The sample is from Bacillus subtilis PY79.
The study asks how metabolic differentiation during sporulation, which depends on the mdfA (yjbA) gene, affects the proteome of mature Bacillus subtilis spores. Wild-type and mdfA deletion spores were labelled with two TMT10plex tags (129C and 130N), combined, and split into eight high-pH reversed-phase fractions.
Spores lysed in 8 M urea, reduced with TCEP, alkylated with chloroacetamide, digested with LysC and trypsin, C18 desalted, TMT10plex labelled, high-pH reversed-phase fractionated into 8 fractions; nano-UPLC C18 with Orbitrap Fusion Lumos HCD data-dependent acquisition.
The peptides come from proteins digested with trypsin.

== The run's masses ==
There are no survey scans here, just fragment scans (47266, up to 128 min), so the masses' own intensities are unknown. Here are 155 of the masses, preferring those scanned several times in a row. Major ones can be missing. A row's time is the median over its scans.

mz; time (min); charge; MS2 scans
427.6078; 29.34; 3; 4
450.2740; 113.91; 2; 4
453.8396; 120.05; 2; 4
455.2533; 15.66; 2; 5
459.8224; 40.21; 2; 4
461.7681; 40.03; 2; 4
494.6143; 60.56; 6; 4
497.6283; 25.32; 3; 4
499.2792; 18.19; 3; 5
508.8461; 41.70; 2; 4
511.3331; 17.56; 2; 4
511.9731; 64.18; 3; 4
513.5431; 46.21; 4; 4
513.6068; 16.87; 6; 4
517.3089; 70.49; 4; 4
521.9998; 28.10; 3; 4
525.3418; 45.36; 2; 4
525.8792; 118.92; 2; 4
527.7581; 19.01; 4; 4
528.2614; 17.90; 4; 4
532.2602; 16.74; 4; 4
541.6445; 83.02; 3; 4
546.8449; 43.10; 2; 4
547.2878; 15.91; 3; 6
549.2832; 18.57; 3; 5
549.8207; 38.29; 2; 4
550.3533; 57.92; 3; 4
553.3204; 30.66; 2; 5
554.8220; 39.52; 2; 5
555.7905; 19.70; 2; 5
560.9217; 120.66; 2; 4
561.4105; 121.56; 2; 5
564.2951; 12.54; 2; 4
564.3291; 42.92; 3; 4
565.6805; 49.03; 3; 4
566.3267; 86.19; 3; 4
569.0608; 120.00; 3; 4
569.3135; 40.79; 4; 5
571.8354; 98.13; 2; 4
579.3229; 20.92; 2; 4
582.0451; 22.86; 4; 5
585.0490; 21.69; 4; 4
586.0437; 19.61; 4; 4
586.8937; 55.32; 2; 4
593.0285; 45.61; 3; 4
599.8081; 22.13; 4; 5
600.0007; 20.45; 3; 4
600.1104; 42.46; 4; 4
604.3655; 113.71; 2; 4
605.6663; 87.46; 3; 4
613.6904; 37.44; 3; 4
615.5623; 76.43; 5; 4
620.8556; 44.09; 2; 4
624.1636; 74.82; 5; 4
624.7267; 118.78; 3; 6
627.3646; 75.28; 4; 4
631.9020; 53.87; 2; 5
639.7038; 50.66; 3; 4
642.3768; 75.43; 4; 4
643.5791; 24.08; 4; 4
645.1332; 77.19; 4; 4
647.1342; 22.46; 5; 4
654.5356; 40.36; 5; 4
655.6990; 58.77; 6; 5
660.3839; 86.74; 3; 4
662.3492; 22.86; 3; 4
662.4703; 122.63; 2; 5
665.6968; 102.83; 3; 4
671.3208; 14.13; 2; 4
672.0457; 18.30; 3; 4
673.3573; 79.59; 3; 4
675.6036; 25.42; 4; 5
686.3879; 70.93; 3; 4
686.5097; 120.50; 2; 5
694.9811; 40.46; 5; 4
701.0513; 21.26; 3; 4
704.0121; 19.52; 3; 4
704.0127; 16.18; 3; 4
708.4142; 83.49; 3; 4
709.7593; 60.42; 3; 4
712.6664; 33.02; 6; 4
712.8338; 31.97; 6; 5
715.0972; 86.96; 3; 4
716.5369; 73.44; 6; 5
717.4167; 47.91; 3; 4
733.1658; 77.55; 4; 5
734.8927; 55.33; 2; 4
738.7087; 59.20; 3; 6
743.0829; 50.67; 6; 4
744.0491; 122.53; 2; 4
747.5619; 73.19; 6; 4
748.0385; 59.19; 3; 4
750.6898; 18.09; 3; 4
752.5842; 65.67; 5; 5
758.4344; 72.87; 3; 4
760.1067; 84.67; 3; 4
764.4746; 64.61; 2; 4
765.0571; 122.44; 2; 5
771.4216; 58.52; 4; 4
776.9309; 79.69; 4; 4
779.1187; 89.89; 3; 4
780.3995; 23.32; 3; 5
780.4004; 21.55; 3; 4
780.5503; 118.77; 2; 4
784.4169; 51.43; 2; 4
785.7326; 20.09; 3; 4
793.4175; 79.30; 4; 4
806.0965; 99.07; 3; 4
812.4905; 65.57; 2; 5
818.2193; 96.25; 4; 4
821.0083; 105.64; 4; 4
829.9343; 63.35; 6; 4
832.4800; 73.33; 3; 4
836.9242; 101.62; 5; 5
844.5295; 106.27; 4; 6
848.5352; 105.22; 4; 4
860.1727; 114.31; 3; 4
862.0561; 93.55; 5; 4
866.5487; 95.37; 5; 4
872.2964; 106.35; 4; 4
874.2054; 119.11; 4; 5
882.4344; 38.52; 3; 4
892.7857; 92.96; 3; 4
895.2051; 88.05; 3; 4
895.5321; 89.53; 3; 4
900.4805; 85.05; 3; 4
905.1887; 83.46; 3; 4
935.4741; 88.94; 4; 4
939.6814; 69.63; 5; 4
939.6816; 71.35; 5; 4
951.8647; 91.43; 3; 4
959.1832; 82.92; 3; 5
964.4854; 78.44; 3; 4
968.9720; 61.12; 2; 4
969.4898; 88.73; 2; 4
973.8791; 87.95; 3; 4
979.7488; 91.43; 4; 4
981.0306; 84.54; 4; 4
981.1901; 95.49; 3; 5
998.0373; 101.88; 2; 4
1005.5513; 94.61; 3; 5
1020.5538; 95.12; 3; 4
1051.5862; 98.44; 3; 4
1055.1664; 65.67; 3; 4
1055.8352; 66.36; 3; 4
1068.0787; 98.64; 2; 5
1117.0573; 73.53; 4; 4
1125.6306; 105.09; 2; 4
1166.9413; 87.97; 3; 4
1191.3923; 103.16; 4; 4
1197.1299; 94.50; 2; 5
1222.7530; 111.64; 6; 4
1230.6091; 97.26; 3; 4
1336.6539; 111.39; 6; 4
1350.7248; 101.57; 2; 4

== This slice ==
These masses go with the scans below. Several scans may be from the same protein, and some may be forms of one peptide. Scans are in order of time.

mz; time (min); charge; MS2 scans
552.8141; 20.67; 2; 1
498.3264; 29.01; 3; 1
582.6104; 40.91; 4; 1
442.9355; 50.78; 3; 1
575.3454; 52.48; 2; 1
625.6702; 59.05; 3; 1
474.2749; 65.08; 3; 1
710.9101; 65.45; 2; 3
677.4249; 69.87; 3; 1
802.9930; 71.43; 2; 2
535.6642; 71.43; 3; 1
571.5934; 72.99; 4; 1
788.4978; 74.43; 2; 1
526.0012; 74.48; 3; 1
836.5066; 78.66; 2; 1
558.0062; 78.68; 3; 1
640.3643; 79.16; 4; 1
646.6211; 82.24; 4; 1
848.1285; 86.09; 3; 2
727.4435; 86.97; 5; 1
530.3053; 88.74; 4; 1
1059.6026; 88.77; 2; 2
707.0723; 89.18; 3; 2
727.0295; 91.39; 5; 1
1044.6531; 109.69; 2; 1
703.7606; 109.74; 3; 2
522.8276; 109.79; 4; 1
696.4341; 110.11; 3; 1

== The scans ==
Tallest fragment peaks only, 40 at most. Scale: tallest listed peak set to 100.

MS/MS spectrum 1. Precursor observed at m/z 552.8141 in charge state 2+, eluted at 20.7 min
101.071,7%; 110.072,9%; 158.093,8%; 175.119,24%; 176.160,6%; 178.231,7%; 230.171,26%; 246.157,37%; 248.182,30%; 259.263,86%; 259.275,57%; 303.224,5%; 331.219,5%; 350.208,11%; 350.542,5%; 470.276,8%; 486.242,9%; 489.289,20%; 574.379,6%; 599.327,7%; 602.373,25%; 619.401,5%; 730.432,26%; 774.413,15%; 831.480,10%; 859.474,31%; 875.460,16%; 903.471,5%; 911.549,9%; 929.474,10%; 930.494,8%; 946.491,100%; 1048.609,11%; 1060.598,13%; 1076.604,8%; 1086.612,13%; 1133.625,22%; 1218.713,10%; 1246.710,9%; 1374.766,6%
Proposed sequence: (tmt)-TGTLQEAR
Probability: 99%
From: Small ribosomal subunit protein bS21 (rpsU, P21478)
Ions assigned: 101.071 imm. Q; 158.093 y(1)-NH3; 175.119 y(1); 230.171 tag ion; 246.157 y(2); 303.224 a(1); 331.219 b(1); 489.289 b(3); 574.379 a(4); 602.373 b(4); 730.432 b(5); 774.413 y(7); 831.480 a(6); 859.474 b(6)

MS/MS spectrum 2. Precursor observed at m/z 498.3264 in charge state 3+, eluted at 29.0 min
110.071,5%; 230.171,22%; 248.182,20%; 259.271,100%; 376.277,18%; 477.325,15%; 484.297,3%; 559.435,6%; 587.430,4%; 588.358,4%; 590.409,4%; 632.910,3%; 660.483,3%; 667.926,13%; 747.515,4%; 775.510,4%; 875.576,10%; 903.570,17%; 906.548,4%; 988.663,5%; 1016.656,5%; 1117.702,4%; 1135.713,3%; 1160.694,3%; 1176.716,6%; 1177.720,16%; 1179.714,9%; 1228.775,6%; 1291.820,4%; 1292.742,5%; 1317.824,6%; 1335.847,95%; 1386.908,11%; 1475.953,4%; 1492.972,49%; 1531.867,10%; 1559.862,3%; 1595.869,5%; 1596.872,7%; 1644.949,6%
Proposed sequence: (tmt)-K(tmt)TSQITK(tmt)
Probability: 99%
From: ATP synthase gamma chain (atpG, P37810)
Ions assigned: 230.171 tag ion; 376.277 y(1); 477.325 y(2); 559.435 a(1); 587.430 b(1); 590.409 y(3); 660.483 a(2); 747.515 a(3); 775.510 b(3); 875.576 a(4); 903.570 b(4); 906.548 y(6); 988.663 a(5); 1016.656 b(5); 1117.702 b(6); 1492.972 parent

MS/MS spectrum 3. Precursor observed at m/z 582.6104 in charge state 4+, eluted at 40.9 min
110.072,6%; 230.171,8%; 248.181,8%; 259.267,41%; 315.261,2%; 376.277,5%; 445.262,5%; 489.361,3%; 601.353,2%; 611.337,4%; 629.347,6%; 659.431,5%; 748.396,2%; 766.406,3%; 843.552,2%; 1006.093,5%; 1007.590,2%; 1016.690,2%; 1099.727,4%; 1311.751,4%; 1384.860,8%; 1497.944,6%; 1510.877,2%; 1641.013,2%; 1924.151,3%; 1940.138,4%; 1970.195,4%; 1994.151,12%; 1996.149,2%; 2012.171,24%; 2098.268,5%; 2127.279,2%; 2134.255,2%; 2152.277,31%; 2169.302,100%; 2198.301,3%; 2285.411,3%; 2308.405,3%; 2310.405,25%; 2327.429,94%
Proposed sequence: (tmt)-K(tmt)REFYEK(tmt)PSVK(tmt)
Probability: 90%
From: Small ribosomal subunit protein bS21 (rpsU, P21478)
Ions assigned: 230.171 tag ion; 376.277 y(1); 659.431 y(4); 1016.690 y(5); 1311.751 b(6); 2327.429 parent

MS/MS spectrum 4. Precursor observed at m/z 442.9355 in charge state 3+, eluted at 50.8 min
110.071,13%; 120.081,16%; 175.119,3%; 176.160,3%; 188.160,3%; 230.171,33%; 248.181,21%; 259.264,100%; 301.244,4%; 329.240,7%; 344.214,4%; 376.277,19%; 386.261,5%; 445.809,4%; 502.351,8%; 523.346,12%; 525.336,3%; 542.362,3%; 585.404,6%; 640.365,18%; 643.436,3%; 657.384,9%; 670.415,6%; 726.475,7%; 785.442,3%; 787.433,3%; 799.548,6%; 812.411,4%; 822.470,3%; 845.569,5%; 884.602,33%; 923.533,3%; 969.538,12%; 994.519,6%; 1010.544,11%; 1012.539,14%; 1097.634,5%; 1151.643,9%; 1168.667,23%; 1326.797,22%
Proposed sequence: (tmt)-VGRDFFK(tmt)
Probability: 99%
From: ATP synthase gamma chain (atpG, P37810)
Ions assigned: 120.081 imm. F; 230.171 tag ion; 301.244 a(1); 329.240 b(1); 376.277 y(1); 386.261 b(2); 523.346 y(2); 525.336 b(3)-NH3; 542.362 b(3); 640.365 b(4)-NH3; 657.384 b(4); 670.415 y(3); 785.442 y(4); 787.433 b(5)-NH3; 923.533 y(5)-H2O; 1326.797 parent

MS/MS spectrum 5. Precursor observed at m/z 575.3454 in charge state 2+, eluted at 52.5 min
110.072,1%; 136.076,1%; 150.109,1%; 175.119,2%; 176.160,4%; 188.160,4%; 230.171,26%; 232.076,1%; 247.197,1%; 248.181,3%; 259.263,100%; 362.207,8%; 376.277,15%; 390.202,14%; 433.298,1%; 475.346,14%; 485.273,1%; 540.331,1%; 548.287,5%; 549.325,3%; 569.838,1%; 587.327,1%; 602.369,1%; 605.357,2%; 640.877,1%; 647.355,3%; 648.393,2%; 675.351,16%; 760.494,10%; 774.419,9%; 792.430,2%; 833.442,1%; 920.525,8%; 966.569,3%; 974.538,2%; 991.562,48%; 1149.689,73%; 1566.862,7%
Proposed sequence: (ac)-LFSERVK(tmt)
Probability: 30%
Other contenders: other 70%
From: Uncharacterized protein (SC09_Contig19orf00590, A0A0C3LJI9), if the peptide is right
Ions assigned: 230.171 tag ion; 362.207 a(3); 376.277 y(1); 390.202 b(3); 475.346 y(2); 647.355 a(5); 675.351 b(5); 760.494 y(4); 774.419 b(6); 1149.689 parent

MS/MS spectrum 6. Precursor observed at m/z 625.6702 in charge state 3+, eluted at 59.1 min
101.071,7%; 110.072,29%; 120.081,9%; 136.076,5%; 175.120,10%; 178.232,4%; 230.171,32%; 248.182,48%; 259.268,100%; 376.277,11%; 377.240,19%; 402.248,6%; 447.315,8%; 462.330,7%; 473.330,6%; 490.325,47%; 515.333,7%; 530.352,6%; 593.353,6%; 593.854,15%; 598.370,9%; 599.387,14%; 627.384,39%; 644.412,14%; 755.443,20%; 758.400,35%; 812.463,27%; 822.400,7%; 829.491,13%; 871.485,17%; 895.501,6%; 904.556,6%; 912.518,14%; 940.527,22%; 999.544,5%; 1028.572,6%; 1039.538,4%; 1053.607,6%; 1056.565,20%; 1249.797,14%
Proposed sequence: (tmt)-FIHQGQIC(cam)M(ox)IINR
Probability: 99%
From: Putative aldehyde dehydrogenase AldY (aldY, P94358)
Ions assigned: 101.071 imm. Q; 110.072 imm. H; 120.081 imm. F; 175.120 y(1); 230.171 tag ion; 377.240 b(1); 402.248 y(3); 462.330 a(2); 490.325 b(2); 515.333 y(4); 598.370 y(5)-CH4SO; 599.387 a(3); 627.384 b(3); 755.443 b(4); 758.400 y(6)-CH4SO; 812.463 b(5); 822.400 y(6); 871.485 y(7)-CH4SO; 940.527 b(6); 999.544 y(8)-CH4SO; 1053.607 b(7); 1056.565 y(9)-CH4SO

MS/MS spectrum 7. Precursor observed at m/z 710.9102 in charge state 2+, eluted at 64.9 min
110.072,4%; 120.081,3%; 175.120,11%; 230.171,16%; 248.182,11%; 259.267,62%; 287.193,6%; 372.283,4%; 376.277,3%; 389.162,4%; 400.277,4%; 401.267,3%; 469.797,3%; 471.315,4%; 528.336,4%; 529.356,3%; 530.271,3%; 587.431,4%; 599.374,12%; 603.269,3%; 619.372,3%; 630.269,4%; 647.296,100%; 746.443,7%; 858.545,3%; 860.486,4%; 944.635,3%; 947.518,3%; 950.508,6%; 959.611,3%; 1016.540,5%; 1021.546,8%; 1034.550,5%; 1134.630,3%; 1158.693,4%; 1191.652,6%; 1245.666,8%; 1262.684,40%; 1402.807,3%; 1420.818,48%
Proposed sequence: (tmt)-GLAGAFNSSVLR
Probability: 99%
From: ATP synthase gamma chain (atpG, P37810)
Ions assigned: 120.081 imm. F; 175.120 y(1); 230.171 tag ion; 287.193 b(1); 372.283 a(2); 400.277 b(2); 471.315 b(3); 528.336 b(4); 599.374 b(5); 746.443 b(6); 860.486 b(7); 947.518 b(8); 950.508 y(9); 1016.540 b(9)-H2O; 1021.546 y(10); 1034.550 b(9); 1134.630 y(11); 1420.818 parent

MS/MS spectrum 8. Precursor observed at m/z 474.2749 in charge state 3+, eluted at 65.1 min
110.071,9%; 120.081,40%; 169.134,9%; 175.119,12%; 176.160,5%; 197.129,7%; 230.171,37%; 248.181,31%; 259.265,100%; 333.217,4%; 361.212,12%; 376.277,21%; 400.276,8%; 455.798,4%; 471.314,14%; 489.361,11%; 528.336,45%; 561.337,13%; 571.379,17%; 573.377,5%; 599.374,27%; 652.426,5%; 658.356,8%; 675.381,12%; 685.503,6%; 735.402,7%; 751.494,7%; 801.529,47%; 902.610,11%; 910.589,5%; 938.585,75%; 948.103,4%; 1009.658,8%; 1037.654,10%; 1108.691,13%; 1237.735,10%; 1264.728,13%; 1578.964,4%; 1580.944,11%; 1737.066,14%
The same neutral mass as scan 7, at another charge and at about the same time. Shared peaks include that scan's b(2), b(3), b(4), b(5) and y(1).
Proposed sequence: (tmt)-GLAGAFNSSVLR
Probability: 99%
From: ATP synthase gamma chain (atpG, P37810)
Ions assigned: 120.081 imm. F; 175.119 y(1); 230.171 tag ion; 400.276 b(2); 471.314 b(3); 528.336 b(4); 561.337 y(5); 571.379 a(5); 599.374 b(5); 658.356 y(6)-NH3; 675.381 y(6)

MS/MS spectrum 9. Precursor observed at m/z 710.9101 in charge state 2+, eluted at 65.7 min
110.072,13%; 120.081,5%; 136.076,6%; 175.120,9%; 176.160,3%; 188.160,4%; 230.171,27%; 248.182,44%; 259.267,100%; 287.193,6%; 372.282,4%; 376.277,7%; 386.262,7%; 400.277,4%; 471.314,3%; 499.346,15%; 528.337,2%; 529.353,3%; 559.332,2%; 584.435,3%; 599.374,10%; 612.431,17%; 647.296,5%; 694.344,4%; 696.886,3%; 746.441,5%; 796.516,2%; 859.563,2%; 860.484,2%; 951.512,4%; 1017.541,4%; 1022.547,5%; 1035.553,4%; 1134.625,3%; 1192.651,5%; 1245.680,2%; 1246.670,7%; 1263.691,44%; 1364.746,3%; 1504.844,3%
Same precursor as scan 7. Shared peaks include that scan's b(2), b(3), b(4), b(5), b(6), b(7), y(1) and y(11).
Proposed sequence: (tmt)-GLAGAFNSSVLR
Probability: 90%
From: ATP synthase gamma chain (atpG, P37810)
Ions assigned: 120.081 imm. F; 175.120 y(1); 230.171 tag ion; 287.193 b(1); 372.282 a(2); 400.277 b(2); 471.314 b(3); 528.337 b(4); 599.374 b(5); 746.441 b(6); 860.484 b(7); 1134.625 y(11)

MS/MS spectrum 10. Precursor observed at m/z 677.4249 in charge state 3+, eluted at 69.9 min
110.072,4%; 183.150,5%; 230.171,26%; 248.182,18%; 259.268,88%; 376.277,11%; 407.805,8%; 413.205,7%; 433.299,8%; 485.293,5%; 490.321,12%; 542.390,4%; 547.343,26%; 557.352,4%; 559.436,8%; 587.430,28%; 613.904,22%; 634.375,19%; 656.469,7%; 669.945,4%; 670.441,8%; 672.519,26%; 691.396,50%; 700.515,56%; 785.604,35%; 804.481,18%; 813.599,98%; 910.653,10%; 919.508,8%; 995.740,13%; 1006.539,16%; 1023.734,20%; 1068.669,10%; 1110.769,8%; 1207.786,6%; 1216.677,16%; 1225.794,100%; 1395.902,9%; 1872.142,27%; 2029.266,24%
Proposed sequence: (tmt)-K(tmt)LLPLSDLGSGGGK(tmt) picked at isotope +1
Probability: 99%
From: ATP synthase gamma chain (atpG, P37810)
Ions assigned: 230.171 tag ion; 376.277 y(1); 413.205 internal PLSD; 433.299 y(2); 490.321 y(3); 547.343 y(4); 559.436 a(1); 587.430 b(1); 634.375 y(5); 669.945 b(8)++; 670.441 b(8)++ isotope; 672.519 a(2); 691.396 y(6); 700.515 b(2); 785.604 a(3); 804.481 y(7); 813.599 b(3); 910.653 b(4); 919.508 y(8); 995.740 a(5); 1006.539 y(9); 1023.734 b(5); 1110.769 b(6); 1207.786 b(7)-H2O; 1216.677 y(11); 1225.794 b(7); 1395.902 b(9); 2029.266 parent

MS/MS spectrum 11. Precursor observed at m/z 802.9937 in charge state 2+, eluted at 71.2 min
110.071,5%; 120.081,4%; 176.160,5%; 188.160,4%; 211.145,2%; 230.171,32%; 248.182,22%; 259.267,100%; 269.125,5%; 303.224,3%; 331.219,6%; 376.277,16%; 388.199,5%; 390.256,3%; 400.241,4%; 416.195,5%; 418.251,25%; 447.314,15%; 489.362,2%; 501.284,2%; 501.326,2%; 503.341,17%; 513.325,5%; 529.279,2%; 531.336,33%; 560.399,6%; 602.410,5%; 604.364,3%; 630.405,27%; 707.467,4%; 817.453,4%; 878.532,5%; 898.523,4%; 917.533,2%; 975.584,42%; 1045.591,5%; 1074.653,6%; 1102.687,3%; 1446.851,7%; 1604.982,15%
Proposed sequence: (tmt)-TSIVPGNFIAK(tmt)
Probability: 99%
From: Uncharacterized lipoprotein YerH (yerH, O34629)
Ions assigned: 120.081 imm. F; 230.171 tag ion; 269.125 internal PGN; 303.224 a(1); 331.219 b(1); 376.277 y(1); 390.256 a(2); 400.241 b(2)-H2O; 416.195 internal PGNF; 418.251 b(2); 447.314 y(2); 503.341 a(3); 513.325 b(3)-H2O; 529.279 internal PGNFI; 531.336 b(3); 560.399 y(3); 602.410 a(4); 630.405 b(4); 707.467 y(4); 878.532 y(6); 898.523 b(7); 975.584 y(7); 1045.591 b(8); 1074.653 y(8); 1604.982 parent

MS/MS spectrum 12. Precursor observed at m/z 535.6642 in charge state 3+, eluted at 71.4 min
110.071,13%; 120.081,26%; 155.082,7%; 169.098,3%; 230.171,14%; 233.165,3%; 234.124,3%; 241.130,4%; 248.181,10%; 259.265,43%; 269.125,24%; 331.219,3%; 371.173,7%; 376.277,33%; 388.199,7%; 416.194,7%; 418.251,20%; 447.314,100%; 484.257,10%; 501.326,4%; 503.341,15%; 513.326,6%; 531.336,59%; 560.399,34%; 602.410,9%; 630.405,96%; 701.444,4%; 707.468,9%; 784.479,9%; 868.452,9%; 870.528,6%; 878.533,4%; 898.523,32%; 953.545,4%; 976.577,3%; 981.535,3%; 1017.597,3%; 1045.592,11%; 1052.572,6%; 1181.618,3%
The same neutral mass as scan 11, in a different charge state and at about the same time. Recurring here: scan 11's b(4), b(7), b(8), y(1), y(2), y(3), y(4) and y(6).
Proposed sequence: (tmt)-TSIVPGNFIAK(tmt)
Probability: 99%
From: Uncharacterized lipoprotein YerH (yerH, O34629)
Ions assigned: 120.081 imm. F; 155.082 internal PG; 230.171 tag ion; 269.125 internal PGN; 331.219 b(1); 376.277 y(1); 416.194 internal PGNF; 418.251 b(2); 447.314 y(2); 503.341 a(3); 513.326 b(3)-H2O; 531.336 b(3); 560.399 y(3); 602.410 a(4); 630.405 b(4); 707.468 y(4); 784.479 b(6); 870.528 a(7); 878.533 y(6); 898.523 b(7); 1017.597 a(8); 1045.592 b(8)

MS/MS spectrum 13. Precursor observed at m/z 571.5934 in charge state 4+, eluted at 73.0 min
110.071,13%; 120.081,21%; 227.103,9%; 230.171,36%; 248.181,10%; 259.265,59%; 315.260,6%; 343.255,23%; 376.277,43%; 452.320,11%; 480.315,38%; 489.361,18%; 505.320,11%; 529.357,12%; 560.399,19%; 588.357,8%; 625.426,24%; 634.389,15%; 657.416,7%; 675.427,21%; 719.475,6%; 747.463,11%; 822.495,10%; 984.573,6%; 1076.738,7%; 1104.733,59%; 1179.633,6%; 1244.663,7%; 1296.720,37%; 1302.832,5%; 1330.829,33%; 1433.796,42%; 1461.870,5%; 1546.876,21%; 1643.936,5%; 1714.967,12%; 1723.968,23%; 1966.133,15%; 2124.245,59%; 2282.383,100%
Proposed sequence: (tmt)-LHPGLK(tmt)PEMFDALK(tmt)
Probability: 99%
From: L-asparaginase 1 (ansA, P26900)
Ions assigned: 110.071 imm. H; 120.081 imm. F; 227.103 internal PE; 230.171 tag ion; 315.260 a(1); 343.255 b(1); 376.277 y(1); 452.320 a(2); 480.315 b(2); 489.361 y(2); 560.399 y(3); 625.426 internal PGLK(tmt); 634.389 b(4); 657.416 y(4)-H2O; 675.427 y(4); 822.495 y(5); 1076.738 a(6); 1104.733 b(6); 1179.633 y(8); 1302.832 a(8); 1330.829 b(8); 1461.870 b(9); 1723.968 b(11)

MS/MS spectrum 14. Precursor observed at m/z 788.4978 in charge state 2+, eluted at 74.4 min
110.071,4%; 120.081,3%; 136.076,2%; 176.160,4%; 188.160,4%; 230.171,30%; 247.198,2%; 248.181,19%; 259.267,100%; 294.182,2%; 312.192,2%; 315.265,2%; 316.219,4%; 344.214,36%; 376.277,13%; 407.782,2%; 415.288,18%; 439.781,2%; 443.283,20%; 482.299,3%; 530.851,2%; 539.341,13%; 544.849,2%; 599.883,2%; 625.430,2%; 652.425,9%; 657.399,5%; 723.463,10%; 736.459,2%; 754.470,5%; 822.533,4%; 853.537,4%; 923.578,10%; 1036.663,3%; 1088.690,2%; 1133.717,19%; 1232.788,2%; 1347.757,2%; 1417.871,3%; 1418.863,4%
Proposed sequence: (tmt)-NVPITVALYK(tmt)
Probability: 99%
From: Uncharacterized lipoprotein YerH (yerH, O34629)
Ions assigned: 136.076 imm. Y; 230.171 tag ion; 294.182 internal PIT-H2O; 312.192 internal PIT; 316.219 a(1); 344.214 b(1); 376.277 y(1); 415.288 a(2); 443.283 b(2); 482.299 internal PITVA; 539.341 y(2); 652.425 y(3); 723.463 y(4); 736.459 b(5)-H2O; 754.470 b(5); 822.533 y(5); 853.537 b(6); 923.578 y(6); 1036.663 y(7); 1133.717 y(8); 1232.788 y(9)

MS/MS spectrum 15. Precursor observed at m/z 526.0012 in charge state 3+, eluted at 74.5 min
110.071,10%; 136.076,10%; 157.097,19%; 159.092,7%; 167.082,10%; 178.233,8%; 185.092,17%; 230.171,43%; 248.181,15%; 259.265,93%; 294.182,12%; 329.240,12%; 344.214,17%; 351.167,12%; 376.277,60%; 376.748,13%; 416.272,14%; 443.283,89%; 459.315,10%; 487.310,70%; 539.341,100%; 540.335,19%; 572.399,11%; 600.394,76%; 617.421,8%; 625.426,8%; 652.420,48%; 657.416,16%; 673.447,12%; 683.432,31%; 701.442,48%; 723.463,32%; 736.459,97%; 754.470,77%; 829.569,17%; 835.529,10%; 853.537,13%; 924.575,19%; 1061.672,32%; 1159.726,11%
Same neutral mass as scan 14, in a different charge state and at about the same time. Shared peaks include scan 14's b(1), b(2), b(5), b(6), y(1), y(2), y(3) and y(4).
Proposed sequence: (tmt)-NVPITVALYK(tmt)
Probability: 99%
From: Uncharacterized lipoprotein YerH (yerH, O34629)
Ions assigned: 136.076 imm. Y; 230.171 tag ion; 344.214 b(1); 376.277 y(1); 443.283 b(2); 539.341 y(2); 540.335 b(3); 652.420 y(3); 723.463 y(4); 736.459 b(5)-H2O; 754.470 b(5); 835.529 b(6)-H2O; 853.537 b(6); 924.575 b(7)

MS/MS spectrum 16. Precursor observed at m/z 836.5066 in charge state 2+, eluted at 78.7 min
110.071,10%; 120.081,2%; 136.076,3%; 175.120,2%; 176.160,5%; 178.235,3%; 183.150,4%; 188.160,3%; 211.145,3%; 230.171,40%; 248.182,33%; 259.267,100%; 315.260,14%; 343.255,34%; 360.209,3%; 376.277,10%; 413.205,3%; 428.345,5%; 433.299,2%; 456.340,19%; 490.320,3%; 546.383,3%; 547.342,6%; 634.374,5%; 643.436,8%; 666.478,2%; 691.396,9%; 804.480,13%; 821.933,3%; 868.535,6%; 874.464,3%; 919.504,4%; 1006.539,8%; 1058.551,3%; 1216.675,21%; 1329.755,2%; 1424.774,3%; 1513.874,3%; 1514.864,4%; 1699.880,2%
Proposed sequence: (tmt)-LLPLSDLGSGGGK(tmt)
Probability: 99%
From: ATP synthase gamma chain (atpG, P37810)
Ions assigned: 183.150 internal LP-CO; 211.145 internal LP; 230.171 tag ion; 315.260 a(1); 343.255 b(1); 376.277 y(1); 413.205 internal PLSD; 428.345 a(2); 433.299 y(2); 456.340 b(2); 490.320 y(3); 547.342 y(4); 634.374 y(5); 666.478 b(4); 691.396 y(6); 804.480 y(7); 868.535 b(6); 919.504 y(8); 1006.539 y(9); 1216.675 y(11); 1329.755 y(12)

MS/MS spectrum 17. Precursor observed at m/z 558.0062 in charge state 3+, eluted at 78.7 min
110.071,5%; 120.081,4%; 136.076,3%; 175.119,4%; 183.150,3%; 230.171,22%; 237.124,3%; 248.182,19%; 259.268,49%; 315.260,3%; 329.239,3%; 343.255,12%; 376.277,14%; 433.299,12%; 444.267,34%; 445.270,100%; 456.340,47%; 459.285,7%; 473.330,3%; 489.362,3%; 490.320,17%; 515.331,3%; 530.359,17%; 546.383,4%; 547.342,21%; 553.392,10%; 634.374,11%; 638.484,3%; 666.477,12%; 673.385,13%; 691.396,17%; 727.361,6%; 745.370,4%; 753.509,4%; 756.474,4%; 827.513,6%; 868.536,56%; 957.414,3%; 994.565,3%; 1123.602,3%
Same neutral mass as scan 16, in a different charge state and at about the same time. The peaks in common include scan 16's b(4), b(6), y(1), y(2), y(3), y(4), y(5) and y(6).
Proposed sequence: (tmt)-LLPLSDLGSGGGK(tmt)
Probability: 99%
From: ATP synthase gamma chain (atpG, P37810)
Ions assigned: 230.171 tag ion; 315.260 a(1); 343.255 b(1); 376.277 y(1); 433.299 y(2); 456.340 b(2); 490.320 y(3); 547.342 y(4); 553.392 b(3); 634.374 y(5); 638.484 a(4); 666.477 b(4); 673.385 y(6)-H2O; 691.396 y(6); 753.509 b(5); 868.536 b(6)

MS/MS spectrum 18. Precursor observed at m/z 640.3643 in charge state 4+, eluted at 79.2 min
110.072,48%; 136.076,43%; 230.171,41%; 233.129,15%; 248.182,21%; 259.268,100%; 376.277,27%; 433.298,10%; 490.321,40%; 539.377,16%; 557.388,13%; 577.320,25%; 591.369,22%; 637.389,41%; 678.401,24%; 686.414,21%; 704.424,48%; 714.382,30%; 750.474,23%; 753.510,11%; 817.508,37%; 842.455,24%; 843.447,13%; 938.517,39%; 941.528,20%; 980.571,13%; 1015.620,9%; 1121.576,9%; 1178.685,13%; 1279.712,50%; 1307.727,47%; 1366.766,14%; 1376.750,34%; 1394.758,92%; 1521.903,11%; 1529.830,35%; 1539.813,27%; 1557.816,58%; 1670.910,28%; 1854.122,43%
Proposed sequence: (tmt)-LK(tmt)EEGYESYLHLFNK(tmt) picked at isotope +1
Probability: 90%
Ions assigned: 110.072 imm. H; 136.076 imm. Y; 230.171 tag ion; 376.277 y(1); 490.321 y(2); 637.389 y(3); 750.474 y(4); 1015.620 b(5); 1178.685 b(6); 1307.727 b(7); 1366.766 a(8); 1376.750 b(8)-H2O; 1394.758 b(8); 1529.830 a(9); 1539.813 b(9)-H2O; 1557.816 b(9); 1670.910 b(10)

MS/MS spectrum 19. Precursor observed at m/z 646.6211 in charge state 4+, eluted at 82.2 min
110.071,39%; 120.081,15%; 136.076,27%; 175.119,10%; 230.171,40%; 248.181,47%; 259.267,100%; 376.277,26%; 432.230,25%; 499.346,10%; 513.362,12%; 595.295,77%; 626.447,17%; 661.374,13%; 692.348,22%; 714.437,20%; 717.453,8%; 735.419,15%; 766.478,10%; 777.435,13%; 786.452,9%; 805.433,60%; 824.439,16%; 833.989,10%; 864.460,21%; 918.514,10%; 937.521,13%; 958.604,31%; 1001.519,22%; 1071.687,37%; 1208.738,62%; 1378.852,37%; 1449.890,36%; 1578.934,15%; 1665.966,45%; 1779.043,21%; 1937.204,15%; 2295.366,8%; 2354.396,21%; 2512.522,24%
Proposed sequence: (tmt)-SDYPLLSEAGLHLLQAGGK(tmt)R
Probability: 99%
From: Heptaprenyl diphosphate synthase component 2 (hepT, P31114)
Ions assigned: 110.071 imm. H; 136.076 imm. Y; 175.119 y(1); 230.171 tag ion; 432.230 b(2); 595.295 b(3); 692.348 b(4); 717.453 y(5); 777.435 a(5); 805.433 b(5); 918.514 b(6); 958.604 y(7); 1071.687 y(8); 1208.738 y(9); 1378.852 y(11); 1449.890 y(12); 1578.934 y(13); 1665.966 y(14); 1779.043 y(15)

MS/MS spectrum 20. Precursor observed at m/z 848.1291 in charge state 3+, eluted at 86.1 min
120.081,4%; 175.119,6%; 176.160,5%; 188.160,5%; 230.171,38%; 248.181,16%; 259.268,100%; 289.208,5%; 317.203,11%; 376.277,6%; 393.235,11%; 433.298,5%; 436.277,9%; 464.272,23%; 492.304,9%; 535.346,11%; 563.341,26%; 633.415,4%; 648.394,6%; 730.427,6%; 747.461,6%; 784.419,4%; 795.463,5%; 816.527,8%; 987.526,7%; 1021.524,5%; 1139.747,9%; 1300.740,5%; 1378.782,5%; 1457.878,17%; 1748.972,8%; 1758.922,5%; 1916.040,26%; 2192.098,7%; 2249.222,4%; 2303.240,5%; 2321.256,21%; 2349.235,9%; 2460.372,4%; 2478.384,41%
Proposed sequence: (tmt)-SFVPYM(ox)DK(tmt)IQEVVSNVGR
Probability: 90%
From: ATP synthase gamma chain (atpG, P37810)
Ions assigned: 120.081 imm. F; 175.119 y(1); 230.171 tag ion; 289.208 a(1); 317.203 b(1); 436.277 a(2); 464.272 b(2); 535.346 a(3); 563.341 b(3); 730.427 y(7); 987.526 y(9); 1021.524 b(7)-CH4SO; 1378.782 b(8)-CH4SO; 1457.878 y(11); 1748.972 b(11)-CH4SO; 1916.040 y(15)-CH4SO

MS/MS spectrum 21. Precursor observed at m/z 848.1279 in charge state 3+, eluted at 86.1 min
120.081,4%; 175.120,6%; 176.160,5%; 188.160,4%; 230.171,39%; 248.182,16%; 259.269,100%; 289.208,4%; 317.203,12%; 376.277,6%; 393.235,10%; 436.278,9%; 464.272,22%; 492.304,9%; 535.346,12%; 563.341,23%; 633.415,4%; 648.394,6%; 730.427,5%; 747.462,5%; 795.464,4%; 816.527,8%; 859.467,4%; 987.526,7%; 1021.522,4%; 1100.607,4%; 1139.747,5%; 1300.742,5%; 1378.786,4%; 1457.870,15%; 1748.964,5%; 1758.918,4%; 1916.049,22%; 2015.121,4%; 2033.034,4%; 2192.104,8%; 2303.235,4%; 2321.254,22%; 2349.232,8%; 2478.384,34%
Same precursor as scan 20 and at about the same time. The peaks in common include scan 20's b(1), b(2), b(3), y(1), y(7), y(9) and y(11).
Proposed sequence: (tmt)-SFVPYM(ox)DK(tmt)IQEVVSNVGR
Probability: 99%
From: ATP synthase gamma chain (atpG, P37810)
Ions assigned: 120.081 imm. F; 175.120 y(1); 230.171 tag ion; 289.208 a(1); 317.203 b(1); 436.278 a(2); 464.272 b(2); 535.346 a(3); 563.341 b(3); 730.427 y(7); 859.467 y(8); 987.526 y(9); 1021.522 b(7)-CH4SO; 1100.607 y(10); 1378.786 b(8)-CH4SO; 1457.870 y(11); 1748.964 b(11)-CH4SO; 1916.049 y(15)-CH4SO; 2015.121 y(16)-CH4SO

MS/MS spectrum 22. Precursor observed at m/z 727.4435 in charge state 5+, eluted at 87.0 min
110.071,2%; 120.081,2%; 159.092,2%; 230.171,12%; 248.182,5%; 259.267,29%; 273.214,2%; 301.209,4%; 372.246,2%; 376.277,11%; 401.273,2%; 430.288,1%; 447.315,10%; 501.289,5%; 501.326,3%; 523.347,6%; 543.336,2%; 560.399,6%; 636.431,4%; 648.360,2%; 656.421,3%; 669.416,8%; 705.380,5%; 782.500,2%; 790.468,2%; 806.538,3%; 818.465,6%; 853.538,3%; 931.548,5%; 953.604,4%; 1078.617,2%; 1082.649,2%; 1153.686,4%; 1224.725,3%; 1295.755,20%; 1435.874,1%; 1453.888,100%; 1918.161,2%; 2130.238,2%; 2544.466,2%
Proposed sequence: (tmt)-SIAPAIALGNSVVHK(tmt)PDIQTAISGGTIIAK(tmt) picked at isotope +3
Probability: 40%
Other contenders: (tmt)-SIAPAIALGNSVVHK(tmt)PDIQTALSGGTIIAK(tmt) picked at isotope +3 40%; (tmt)-SIAPAIALGN(deam)SVVHK(tmt)PDIQTAISGGTIIAK(tmt) picked at isotope +2 10%
From: Putative aldehyde dehydrogenase AldY (aldY, P94358)
Ions assigned (first sequence): 110.071 imm. H; 230.171 tag ion; 376.277 y(1); 430.288 b(2); 447.315 y(2); 501.326 b(3); 560.399 y(3); 669.416 b(5); 782.500 b(6); 853.538 b(7); 1224.725 b(11); 1295.755 y(21)-NH3++

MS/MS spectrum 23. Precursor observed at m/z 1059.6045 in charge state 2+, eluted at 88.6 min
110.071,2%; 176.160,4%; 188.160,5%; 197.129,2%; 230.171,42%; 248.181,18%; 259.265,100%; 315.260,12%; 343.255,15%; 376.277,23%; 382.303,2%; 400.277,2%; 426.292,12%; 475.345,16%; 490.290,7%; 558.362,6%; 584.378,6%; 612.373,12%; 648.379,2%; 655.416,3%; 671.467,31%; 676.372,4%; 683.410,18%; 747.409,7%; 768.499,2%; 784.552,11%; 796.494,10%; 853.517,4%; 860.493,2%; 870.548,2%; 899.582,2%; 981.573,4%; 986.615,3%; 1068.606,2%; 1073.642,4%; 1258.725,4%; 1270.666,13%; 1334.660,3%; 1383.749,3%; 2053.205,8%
Proposed sequence: (tmt)-LM(ox)WALGQSSDLPVVK(tmt)
Probability: 99%
From: L-asparaginase 1 (ansA, P26900)
Ions assigned: 230.171 tag ion; 315.260 a(1); 343.255 b(1); 376.277 y(1); 426.292 b(2)-CH4SO; 475.345 y(2); 490.290 b(2); 612.373 b(3)-CH4SO; 648.379 a(3); 671.467 y(4); 676.372 b(3); 683.410 b(4)-CH4SO; 747.409 b(4); 784.552 y(5); 796.494 b(5)-CH4SO; 853.517 b(6)-CH4SO; 860.493 b(5); 899.582 y(6); 981.573 b(7)-CH4SO; 986.615 y(7); 1068.606 b(8)-CH4SO; 1073.642 y(8); 1258.725 y(10); 1270.666 b(10)-CH4SO; 1334.660 b(10); 1383.749 b(11)-CH4SO

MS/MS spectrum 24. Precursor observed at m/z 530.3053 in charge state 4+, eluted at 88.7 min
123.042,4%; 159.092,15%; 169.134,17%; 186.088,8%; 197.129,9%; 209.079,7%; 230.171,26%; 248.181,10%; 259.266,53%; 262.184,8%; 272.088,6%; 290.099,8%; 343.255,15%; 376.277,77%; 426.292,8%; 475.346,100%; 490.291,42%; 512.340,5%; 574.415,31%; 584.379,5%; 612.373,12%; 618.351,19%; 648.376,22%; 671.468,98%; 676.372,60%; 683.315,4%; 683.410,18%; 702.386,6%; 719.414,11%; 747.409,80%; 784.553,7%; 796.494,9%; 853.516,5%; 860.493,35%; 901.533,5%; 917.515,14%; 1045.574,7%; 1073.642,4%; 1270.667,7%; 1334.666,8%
Same neutral mass as scan 23, in a different charge state and at about the same time. Recurring here: that scan's b(4), b(5), b(10), y(1), y(2), y(4), y(5) and y(8).
Proposed sequence: (tmt)-LM(ox)WALGQSSDLPVVK(tmt)
Probability: 99%
From: L-asparaginase 1 (ansA, P26900)
Ions assigned: 159.092 imm. W; 169.134 internal PV-CO; 186.088 internal GQ; 197.129 internal PV; 230.171 tag ion; 272.088 internal SSD-H2O; 290.099 internal SSD; 343.255 b(1); 376.277 y(1); 426.292 b(2)-CH4SO; 475.346 y(2); 490.291 b(2); 574.415 y(3); 612.373 b(3)-CH4SO; 648.376 a(3); 671.468 y(4); 676.372 b(3); 683.410 b(4)-CH4SO; 719.414 a(4); 747.409 b(4); 784.553 y(5); 796.494 b(5)-CH4SO; 853.516 b(6)-CH4SO; 860.493 b(5); 917.515 b(6); 1045.574 b(7); 1073.642 y(8); 1270.667 b(10)-CH4SO; 1334.666 b(10)

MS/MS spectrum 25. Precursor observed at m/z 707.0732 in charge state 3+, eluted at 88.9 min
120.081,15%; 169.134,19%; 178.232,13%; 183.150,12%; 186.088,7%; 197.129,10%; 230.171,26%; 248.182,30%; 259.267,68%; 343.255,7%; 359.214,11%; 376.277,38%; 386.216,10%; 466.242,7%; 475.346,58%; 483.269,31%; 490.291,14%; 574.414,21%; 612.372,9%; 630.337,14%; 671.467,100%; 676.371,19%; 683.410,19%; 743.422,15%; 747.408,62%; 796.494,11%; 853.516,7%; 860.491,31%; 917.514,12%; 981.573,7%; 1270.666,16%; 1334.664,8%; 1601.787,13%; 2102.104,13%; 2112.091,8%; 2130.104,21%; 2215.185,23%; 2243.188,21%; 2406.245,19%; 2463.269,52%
Proposed sequence: (tmt)-LM(ox)WALGQSSDLPVVK(tmt) picked at isotope +1
Probability: 99%
From: L-asparaginase 1 (ansA, P26900)
Ions assigned: 169.134 internal PV-CO; 186.088 internal GQ; 197.129 internal PV; 230.171 tag ion; 343.255 b(1); 376.277 y(1); 475.346 y(2); 490.291 b(2); 574.414 y(3); 612.372 b(3)-CH4SO; 671.467 y(4); 676.371 b(3); 683.410 b(4)-CH4SO; 747.408 b(4); 796.494 b(5)-CH4SO; 853.516 b(6)-CH4SO; 860.491 b(5); 917.514 b(6); 981.573 b(7)-CH4SO; 1270.666 b(10)-CH4SO; 1334.664 b(10)

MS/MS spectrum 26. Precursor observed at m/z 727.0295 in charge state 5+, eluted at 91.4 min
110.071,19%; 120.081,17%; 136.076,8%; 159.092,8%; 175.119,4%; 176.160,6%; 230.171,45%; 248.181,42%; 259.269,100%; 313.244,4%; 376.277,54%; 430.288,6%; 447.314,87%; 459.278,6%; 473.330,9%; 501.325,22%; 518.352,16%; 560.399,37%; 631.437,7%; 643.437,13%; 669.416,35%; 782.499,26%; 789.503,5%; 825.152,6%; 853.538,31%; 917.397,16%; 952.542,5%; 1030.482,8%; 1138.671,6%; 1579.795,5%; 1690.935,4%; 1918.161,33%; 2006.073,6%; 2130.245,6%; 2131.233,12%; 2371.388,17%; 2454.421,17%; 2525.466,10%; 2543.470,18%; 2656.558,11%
Proposed sequence: (tmt)-SIAPAIALGN(deam)SVVHK(tmt)PDIQTAISGGTIIAK(tmt)
Probability: 45%
Other contenders: (tmt)-SIAPAIALGN(deam)SVVHK(tmt)PDIQTALSGGTIIAK(tmt) 45%
Leucine and isoleucine cannot be told apart here.
From: Putative aldehyde dehydrogenase AldY (aldY, P94358)
Ions assigned (first sequence): 110.071 imm. H; 230.171 tag ion; 376.277 y(1); 430.288 b(2); 447.314 y(2); 473.330 a(3); 501.325 b(3); 560.399 y(3); 669.416 b(5); 782.499 b(6); 853.538 b(7); 1138.671 b(10); 1918.161 b(15); 2130.245 b(17); 2131.233 b(17) isotope; 2371.388 b(19); 2454.421 b(20)-H2O; 2525.466 b(21)-H2O; 2543.470 b(21); 2656.558 b(22)

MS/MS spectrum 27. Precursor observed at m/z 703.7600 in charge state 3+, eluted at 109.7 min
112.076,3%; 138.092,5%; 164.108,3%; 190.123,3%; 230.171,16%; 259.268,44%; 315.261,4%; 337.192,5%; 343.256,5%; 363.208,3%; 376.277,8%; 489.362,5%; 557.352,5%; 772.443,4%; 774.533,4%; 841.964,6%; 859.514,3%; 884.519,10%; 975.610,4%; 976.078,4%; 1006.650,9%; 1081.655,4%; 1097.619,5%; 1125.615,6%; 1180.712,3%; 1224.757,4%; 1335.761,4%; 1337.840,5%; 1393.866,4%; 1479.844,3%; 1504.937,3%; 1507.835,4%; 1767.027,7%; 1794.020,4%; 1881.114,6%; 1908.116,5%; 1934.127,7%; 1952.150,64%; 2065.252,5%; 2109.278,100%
Proposed sequence: unassigned

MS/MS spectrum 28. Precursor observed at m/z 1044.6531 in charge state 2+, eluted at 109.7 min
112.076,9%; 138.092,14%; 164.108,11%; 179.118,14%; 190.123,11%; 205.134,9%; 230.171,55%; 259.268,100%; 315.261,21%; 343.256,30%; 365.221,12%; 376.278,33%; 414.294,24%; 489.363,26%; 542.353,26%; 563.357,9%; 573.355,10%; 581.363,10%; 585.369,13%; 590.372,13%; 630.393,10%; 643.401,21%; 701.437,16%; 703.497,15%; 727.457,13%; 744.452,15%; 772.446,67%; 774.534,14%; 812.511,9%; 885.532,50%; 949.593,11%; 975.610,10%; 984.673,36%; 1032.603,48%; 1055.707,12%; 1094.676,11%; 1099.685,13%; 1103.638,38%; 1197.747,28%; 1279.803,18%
Proposed sequence: (tmt)-IAQTELFAPIATIIK(tmt) picked at isotope +1
Probability: 99%
From: Putative aldehyde dehydrogenase AldY (aldY, P94358)
Ions assigned: 230.171 tag ion; 315.261 a(1); 343.256 b(1); 376.278 y(1); 414.294 b(2); 489.363 y(2); 542.353 b(3); 643.401 b(4); 703.497 y(4); 744.452 a(5); 772.446 b(5); 774.534 y(5); 885.532 b(6); 984.673 y(7); 1032.603 b(7); 1055.707 y(8); 1103.638 b(8)

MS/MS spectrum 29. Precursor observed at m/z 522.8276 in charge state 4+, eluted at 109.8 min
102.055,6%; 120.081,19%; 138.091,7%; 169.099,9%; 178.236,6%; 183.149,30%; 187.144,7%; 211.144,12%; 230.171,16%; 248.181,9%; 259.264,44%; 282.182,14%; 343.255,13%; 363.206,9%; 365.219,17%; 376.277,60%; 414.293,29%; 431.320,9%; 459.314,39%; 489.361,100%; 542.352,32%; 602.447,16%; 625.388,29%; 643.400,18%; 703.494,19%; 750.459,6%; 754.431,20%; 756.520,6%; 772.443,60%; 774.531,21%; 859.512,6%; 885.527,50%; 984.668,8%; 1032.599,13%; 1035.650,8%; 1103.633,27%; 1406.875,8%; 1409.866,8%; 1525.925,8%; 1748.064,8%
Proposed sequence: (tmt)-IAQTELFAPIATIIK(tmt) picked at isotope +1
Probability: 99%
From: Putative aldehyde dehydrogenase AldY (aldY, P94358)
Ions assigned: 102.055 imm. E; 120.081 imm. F; 169.099 internal AP; 183.149 internal PI-CO; 211.144 internal PI; 230.171 tag ion; 282.182 internal API; 343.255 b(1); 376.277 y(1); 414.293 b(2); 489.361 y(2); 542.352 b(3); 602.447 y(3); 625.388 b(4)-H2O; 643.400 b(4); 703.494 y(4); 754.431 b(5)-H2O; 756.520 y(5)-H2O; 772.443 b(5); 774.531 y(5); 885.527 b(6); 984.668 y(7); 1032.599 b(7); 1103.633 b(8)

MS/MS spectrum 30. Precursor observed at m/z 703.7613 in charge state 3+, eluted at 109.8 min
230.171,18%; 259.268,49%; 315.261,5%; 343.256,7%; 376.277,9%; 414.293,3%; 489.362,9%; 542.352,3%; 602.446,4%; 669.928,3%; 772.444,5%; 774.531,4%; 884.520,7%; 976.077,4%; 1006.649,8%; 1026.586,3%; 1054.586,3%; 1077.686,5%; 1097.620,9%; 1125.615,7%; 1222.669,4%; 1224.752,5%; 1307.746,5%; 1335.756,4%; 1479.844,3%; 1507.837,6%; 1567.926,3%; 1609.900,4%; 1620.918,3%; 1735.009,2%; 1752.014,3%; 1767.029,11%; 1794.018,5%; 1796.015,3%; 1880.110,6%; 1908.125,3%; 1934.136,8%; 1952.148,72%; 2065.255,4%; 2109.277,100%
Proposed sequence: none found

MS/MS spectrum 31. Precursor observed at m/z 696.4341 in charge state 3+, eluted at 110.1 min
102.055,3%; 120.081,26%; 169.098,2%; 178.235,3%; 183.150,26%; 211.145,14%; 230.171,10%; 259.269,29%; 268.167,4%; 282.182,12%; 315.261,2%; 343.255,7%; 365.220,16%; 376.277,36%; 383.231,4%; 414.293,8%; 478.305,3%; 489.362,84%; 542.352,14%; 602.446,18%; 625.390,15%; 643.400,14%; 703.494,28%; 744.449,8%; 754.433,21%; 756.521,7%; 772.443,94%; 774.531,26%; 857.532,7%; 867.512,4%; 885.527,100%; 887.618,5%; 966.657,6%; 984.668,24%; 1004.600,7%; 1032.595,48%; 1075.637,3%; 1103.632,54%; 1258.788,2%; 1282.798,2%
Proposed sequence: (tmt)-IAQTELFAPIATIIK(tmt)
Probability: 99%
From: Putative aldehyde dehydrogenase AldY (aldY, P94358)
Ions assigned: 102.055 imm. E; 120.081 imm. F; 169.098 internal AP; 183.150 internal PI-CO; 211.145 internal PI; 230.171 tag ion; 282.182 internal API; 315.261 a(1); 343.255 b(1); 376.277 y(1); 383.231 internal PIAT; 414.293 b(2); 489.362 y(2); 542.352 b(3); 602.446 y(3); 625.390 b(4)-H2O; 643.400 b(4); 703.494 y(4); 744.449 a(5); 754.433 b(5)-H2O; 756.521 y(5)-H2O; 772.443 b(5); 774.531 y(5); 857.532 a(6); 867.512 b(6)-H2O; 885.527 b(6); 887.618 y(6); 966.657 y(7)-H2O; 984.668 y(7); 1004.600 a(7); 1032.595 b(7); 1075.637 a(8); 1103.632 b(8)

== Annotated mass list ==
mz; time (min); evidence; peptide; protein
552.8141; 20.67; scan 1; (tmt)-TGTLQEAR; rpsU
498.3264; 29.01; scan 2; (tmt)-K(tmt)TSQITK(tmt); atpG
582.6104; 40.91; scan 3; (tmt)-K(tmt)REFYEK(tmt)PSVK(tmt); rpsU
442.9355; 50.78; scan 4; (tmt)-VGRDFFK(tmt); atpG
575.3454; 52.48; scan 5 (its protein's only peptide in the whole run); (ac)-LFSERVK(tmt) (only a guess); Uncharacterized protein (A0A0C3LJI9), if the peptide is right (rests on one peptide)
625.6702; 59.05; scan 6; (tmt)-FIHQGQIC(cam)M(ox)IINR; aldY
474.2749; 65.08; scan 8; (tmt)-GLAGAFNSSVLR; atpG
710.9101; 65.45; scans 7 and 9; (tmt)-GLAGAFNSSVLR; atpG
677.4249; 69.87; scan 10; (tmt)-K(tmt)LLPLSDLGSGGGK(tmt) picked at isotope +1; atpG
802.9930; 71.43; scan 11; (tmt)-TSIVPGNFIAK(tmt); yerH
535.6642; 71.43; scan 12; (tmt)-TSIVPGNFIAK(tmt); yerH
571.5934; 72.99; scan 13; (tmt)-LHPGLK(tmt)PEMFDALK(tmt); ansA
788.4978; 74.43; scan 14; (tmt)-NVPITVALYK(tmt); yerH
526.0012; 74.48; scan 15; (tmt)-NVPITVALYK(tmt); yerH
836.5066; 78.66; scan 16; (tmt)-LLPLSDLGSGGGK(tmt); atpG
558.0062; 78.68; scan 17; (tmt)-LLPLSDLGSGGGK(tmt); atpG
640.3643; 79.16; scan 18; (tmt)-LK(tmt)EEGYESYLHLFNK(tmt) picked at isotope +1; -
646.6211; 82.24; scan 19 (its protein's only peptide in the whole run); (tmt)-SDYPLLSEAGLHLLQAGGK(tmt)R; hepT (rests on one peptide)
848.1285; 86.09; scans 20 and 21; (tmt)-SFVPYM(ox)DK(tmt)IQEVVSNVGR; atpG
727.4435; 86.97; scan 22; (tmt)-SIAPAIALGNSVVHK(tmt)PDIQTAISGGTIIAK(tmt) picked at isotope +3 (I or L uncertain); aldY
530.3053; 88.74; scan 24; (tmt)-LM(ox)WALGQSSDLPVVK(tmt); ansA
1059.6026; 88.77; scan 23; (tmt)-LM(ox)WALGQSSDLPVVK(tmt); ansA
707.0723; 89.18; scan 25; (tmt)-LM(ox)WALGQSSDLPVVK(tmt) picked at isotope +1; ansA
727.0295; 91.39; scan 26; (tmt)-SIAPAIALGN(deam)SVVHK(tmt)PDIQTAISGGTIIAK(tmt) (I or L uncertain); aldY
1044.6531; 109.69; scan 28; (tmt)-IAQTELFAPIATIIK(tmt) picked at isotope +1; aldY
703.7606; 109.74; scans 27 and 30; no label; -
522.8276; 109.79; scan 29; (tmt)-IAQTELFAPIATIIK(tmt) picked at isotope +1; aldY
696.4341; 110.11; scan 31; (tmt)-IAQTELFAPIATIIK(tmt); aldY

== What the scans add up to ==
- Scans 1 and 3: 2 peptides of Small ribosomal subunit protein bS21 (rpsU, P21478). These scans cover residues 26-44 of its 57 residues.
- Scans 2, 4, 7, 8, 9, 10, 16, 17, 20 and 21: 6 peptides of ATP synthase gamma chain (atpG, P37810). These scans cover residues 16-22, 41-58, 86-97, 121-127 and 187-200 of its 287 residues.
- Scans 6, 22, 26, 28, 29 and 31: 3 peptides of Putative aldehyde dehydrogenase AldY (aldY, P94358). These scans cover residues 163-192, 280-292 and 377-391 of its 485 residues.
- Scans 11, 12, 14 and 15: 2 peptides of Uncharacterized lipoprotein YerH (yerH, O34629). These scans cover residues 236-245 and 250-260 of its 396 residues.
- Scans 13, 23, 24 and 25: 2 peptides of L-asparaginase 1 (ansA, P26900). These scans cover residues 210-223 and 302-316 of its 329 residues.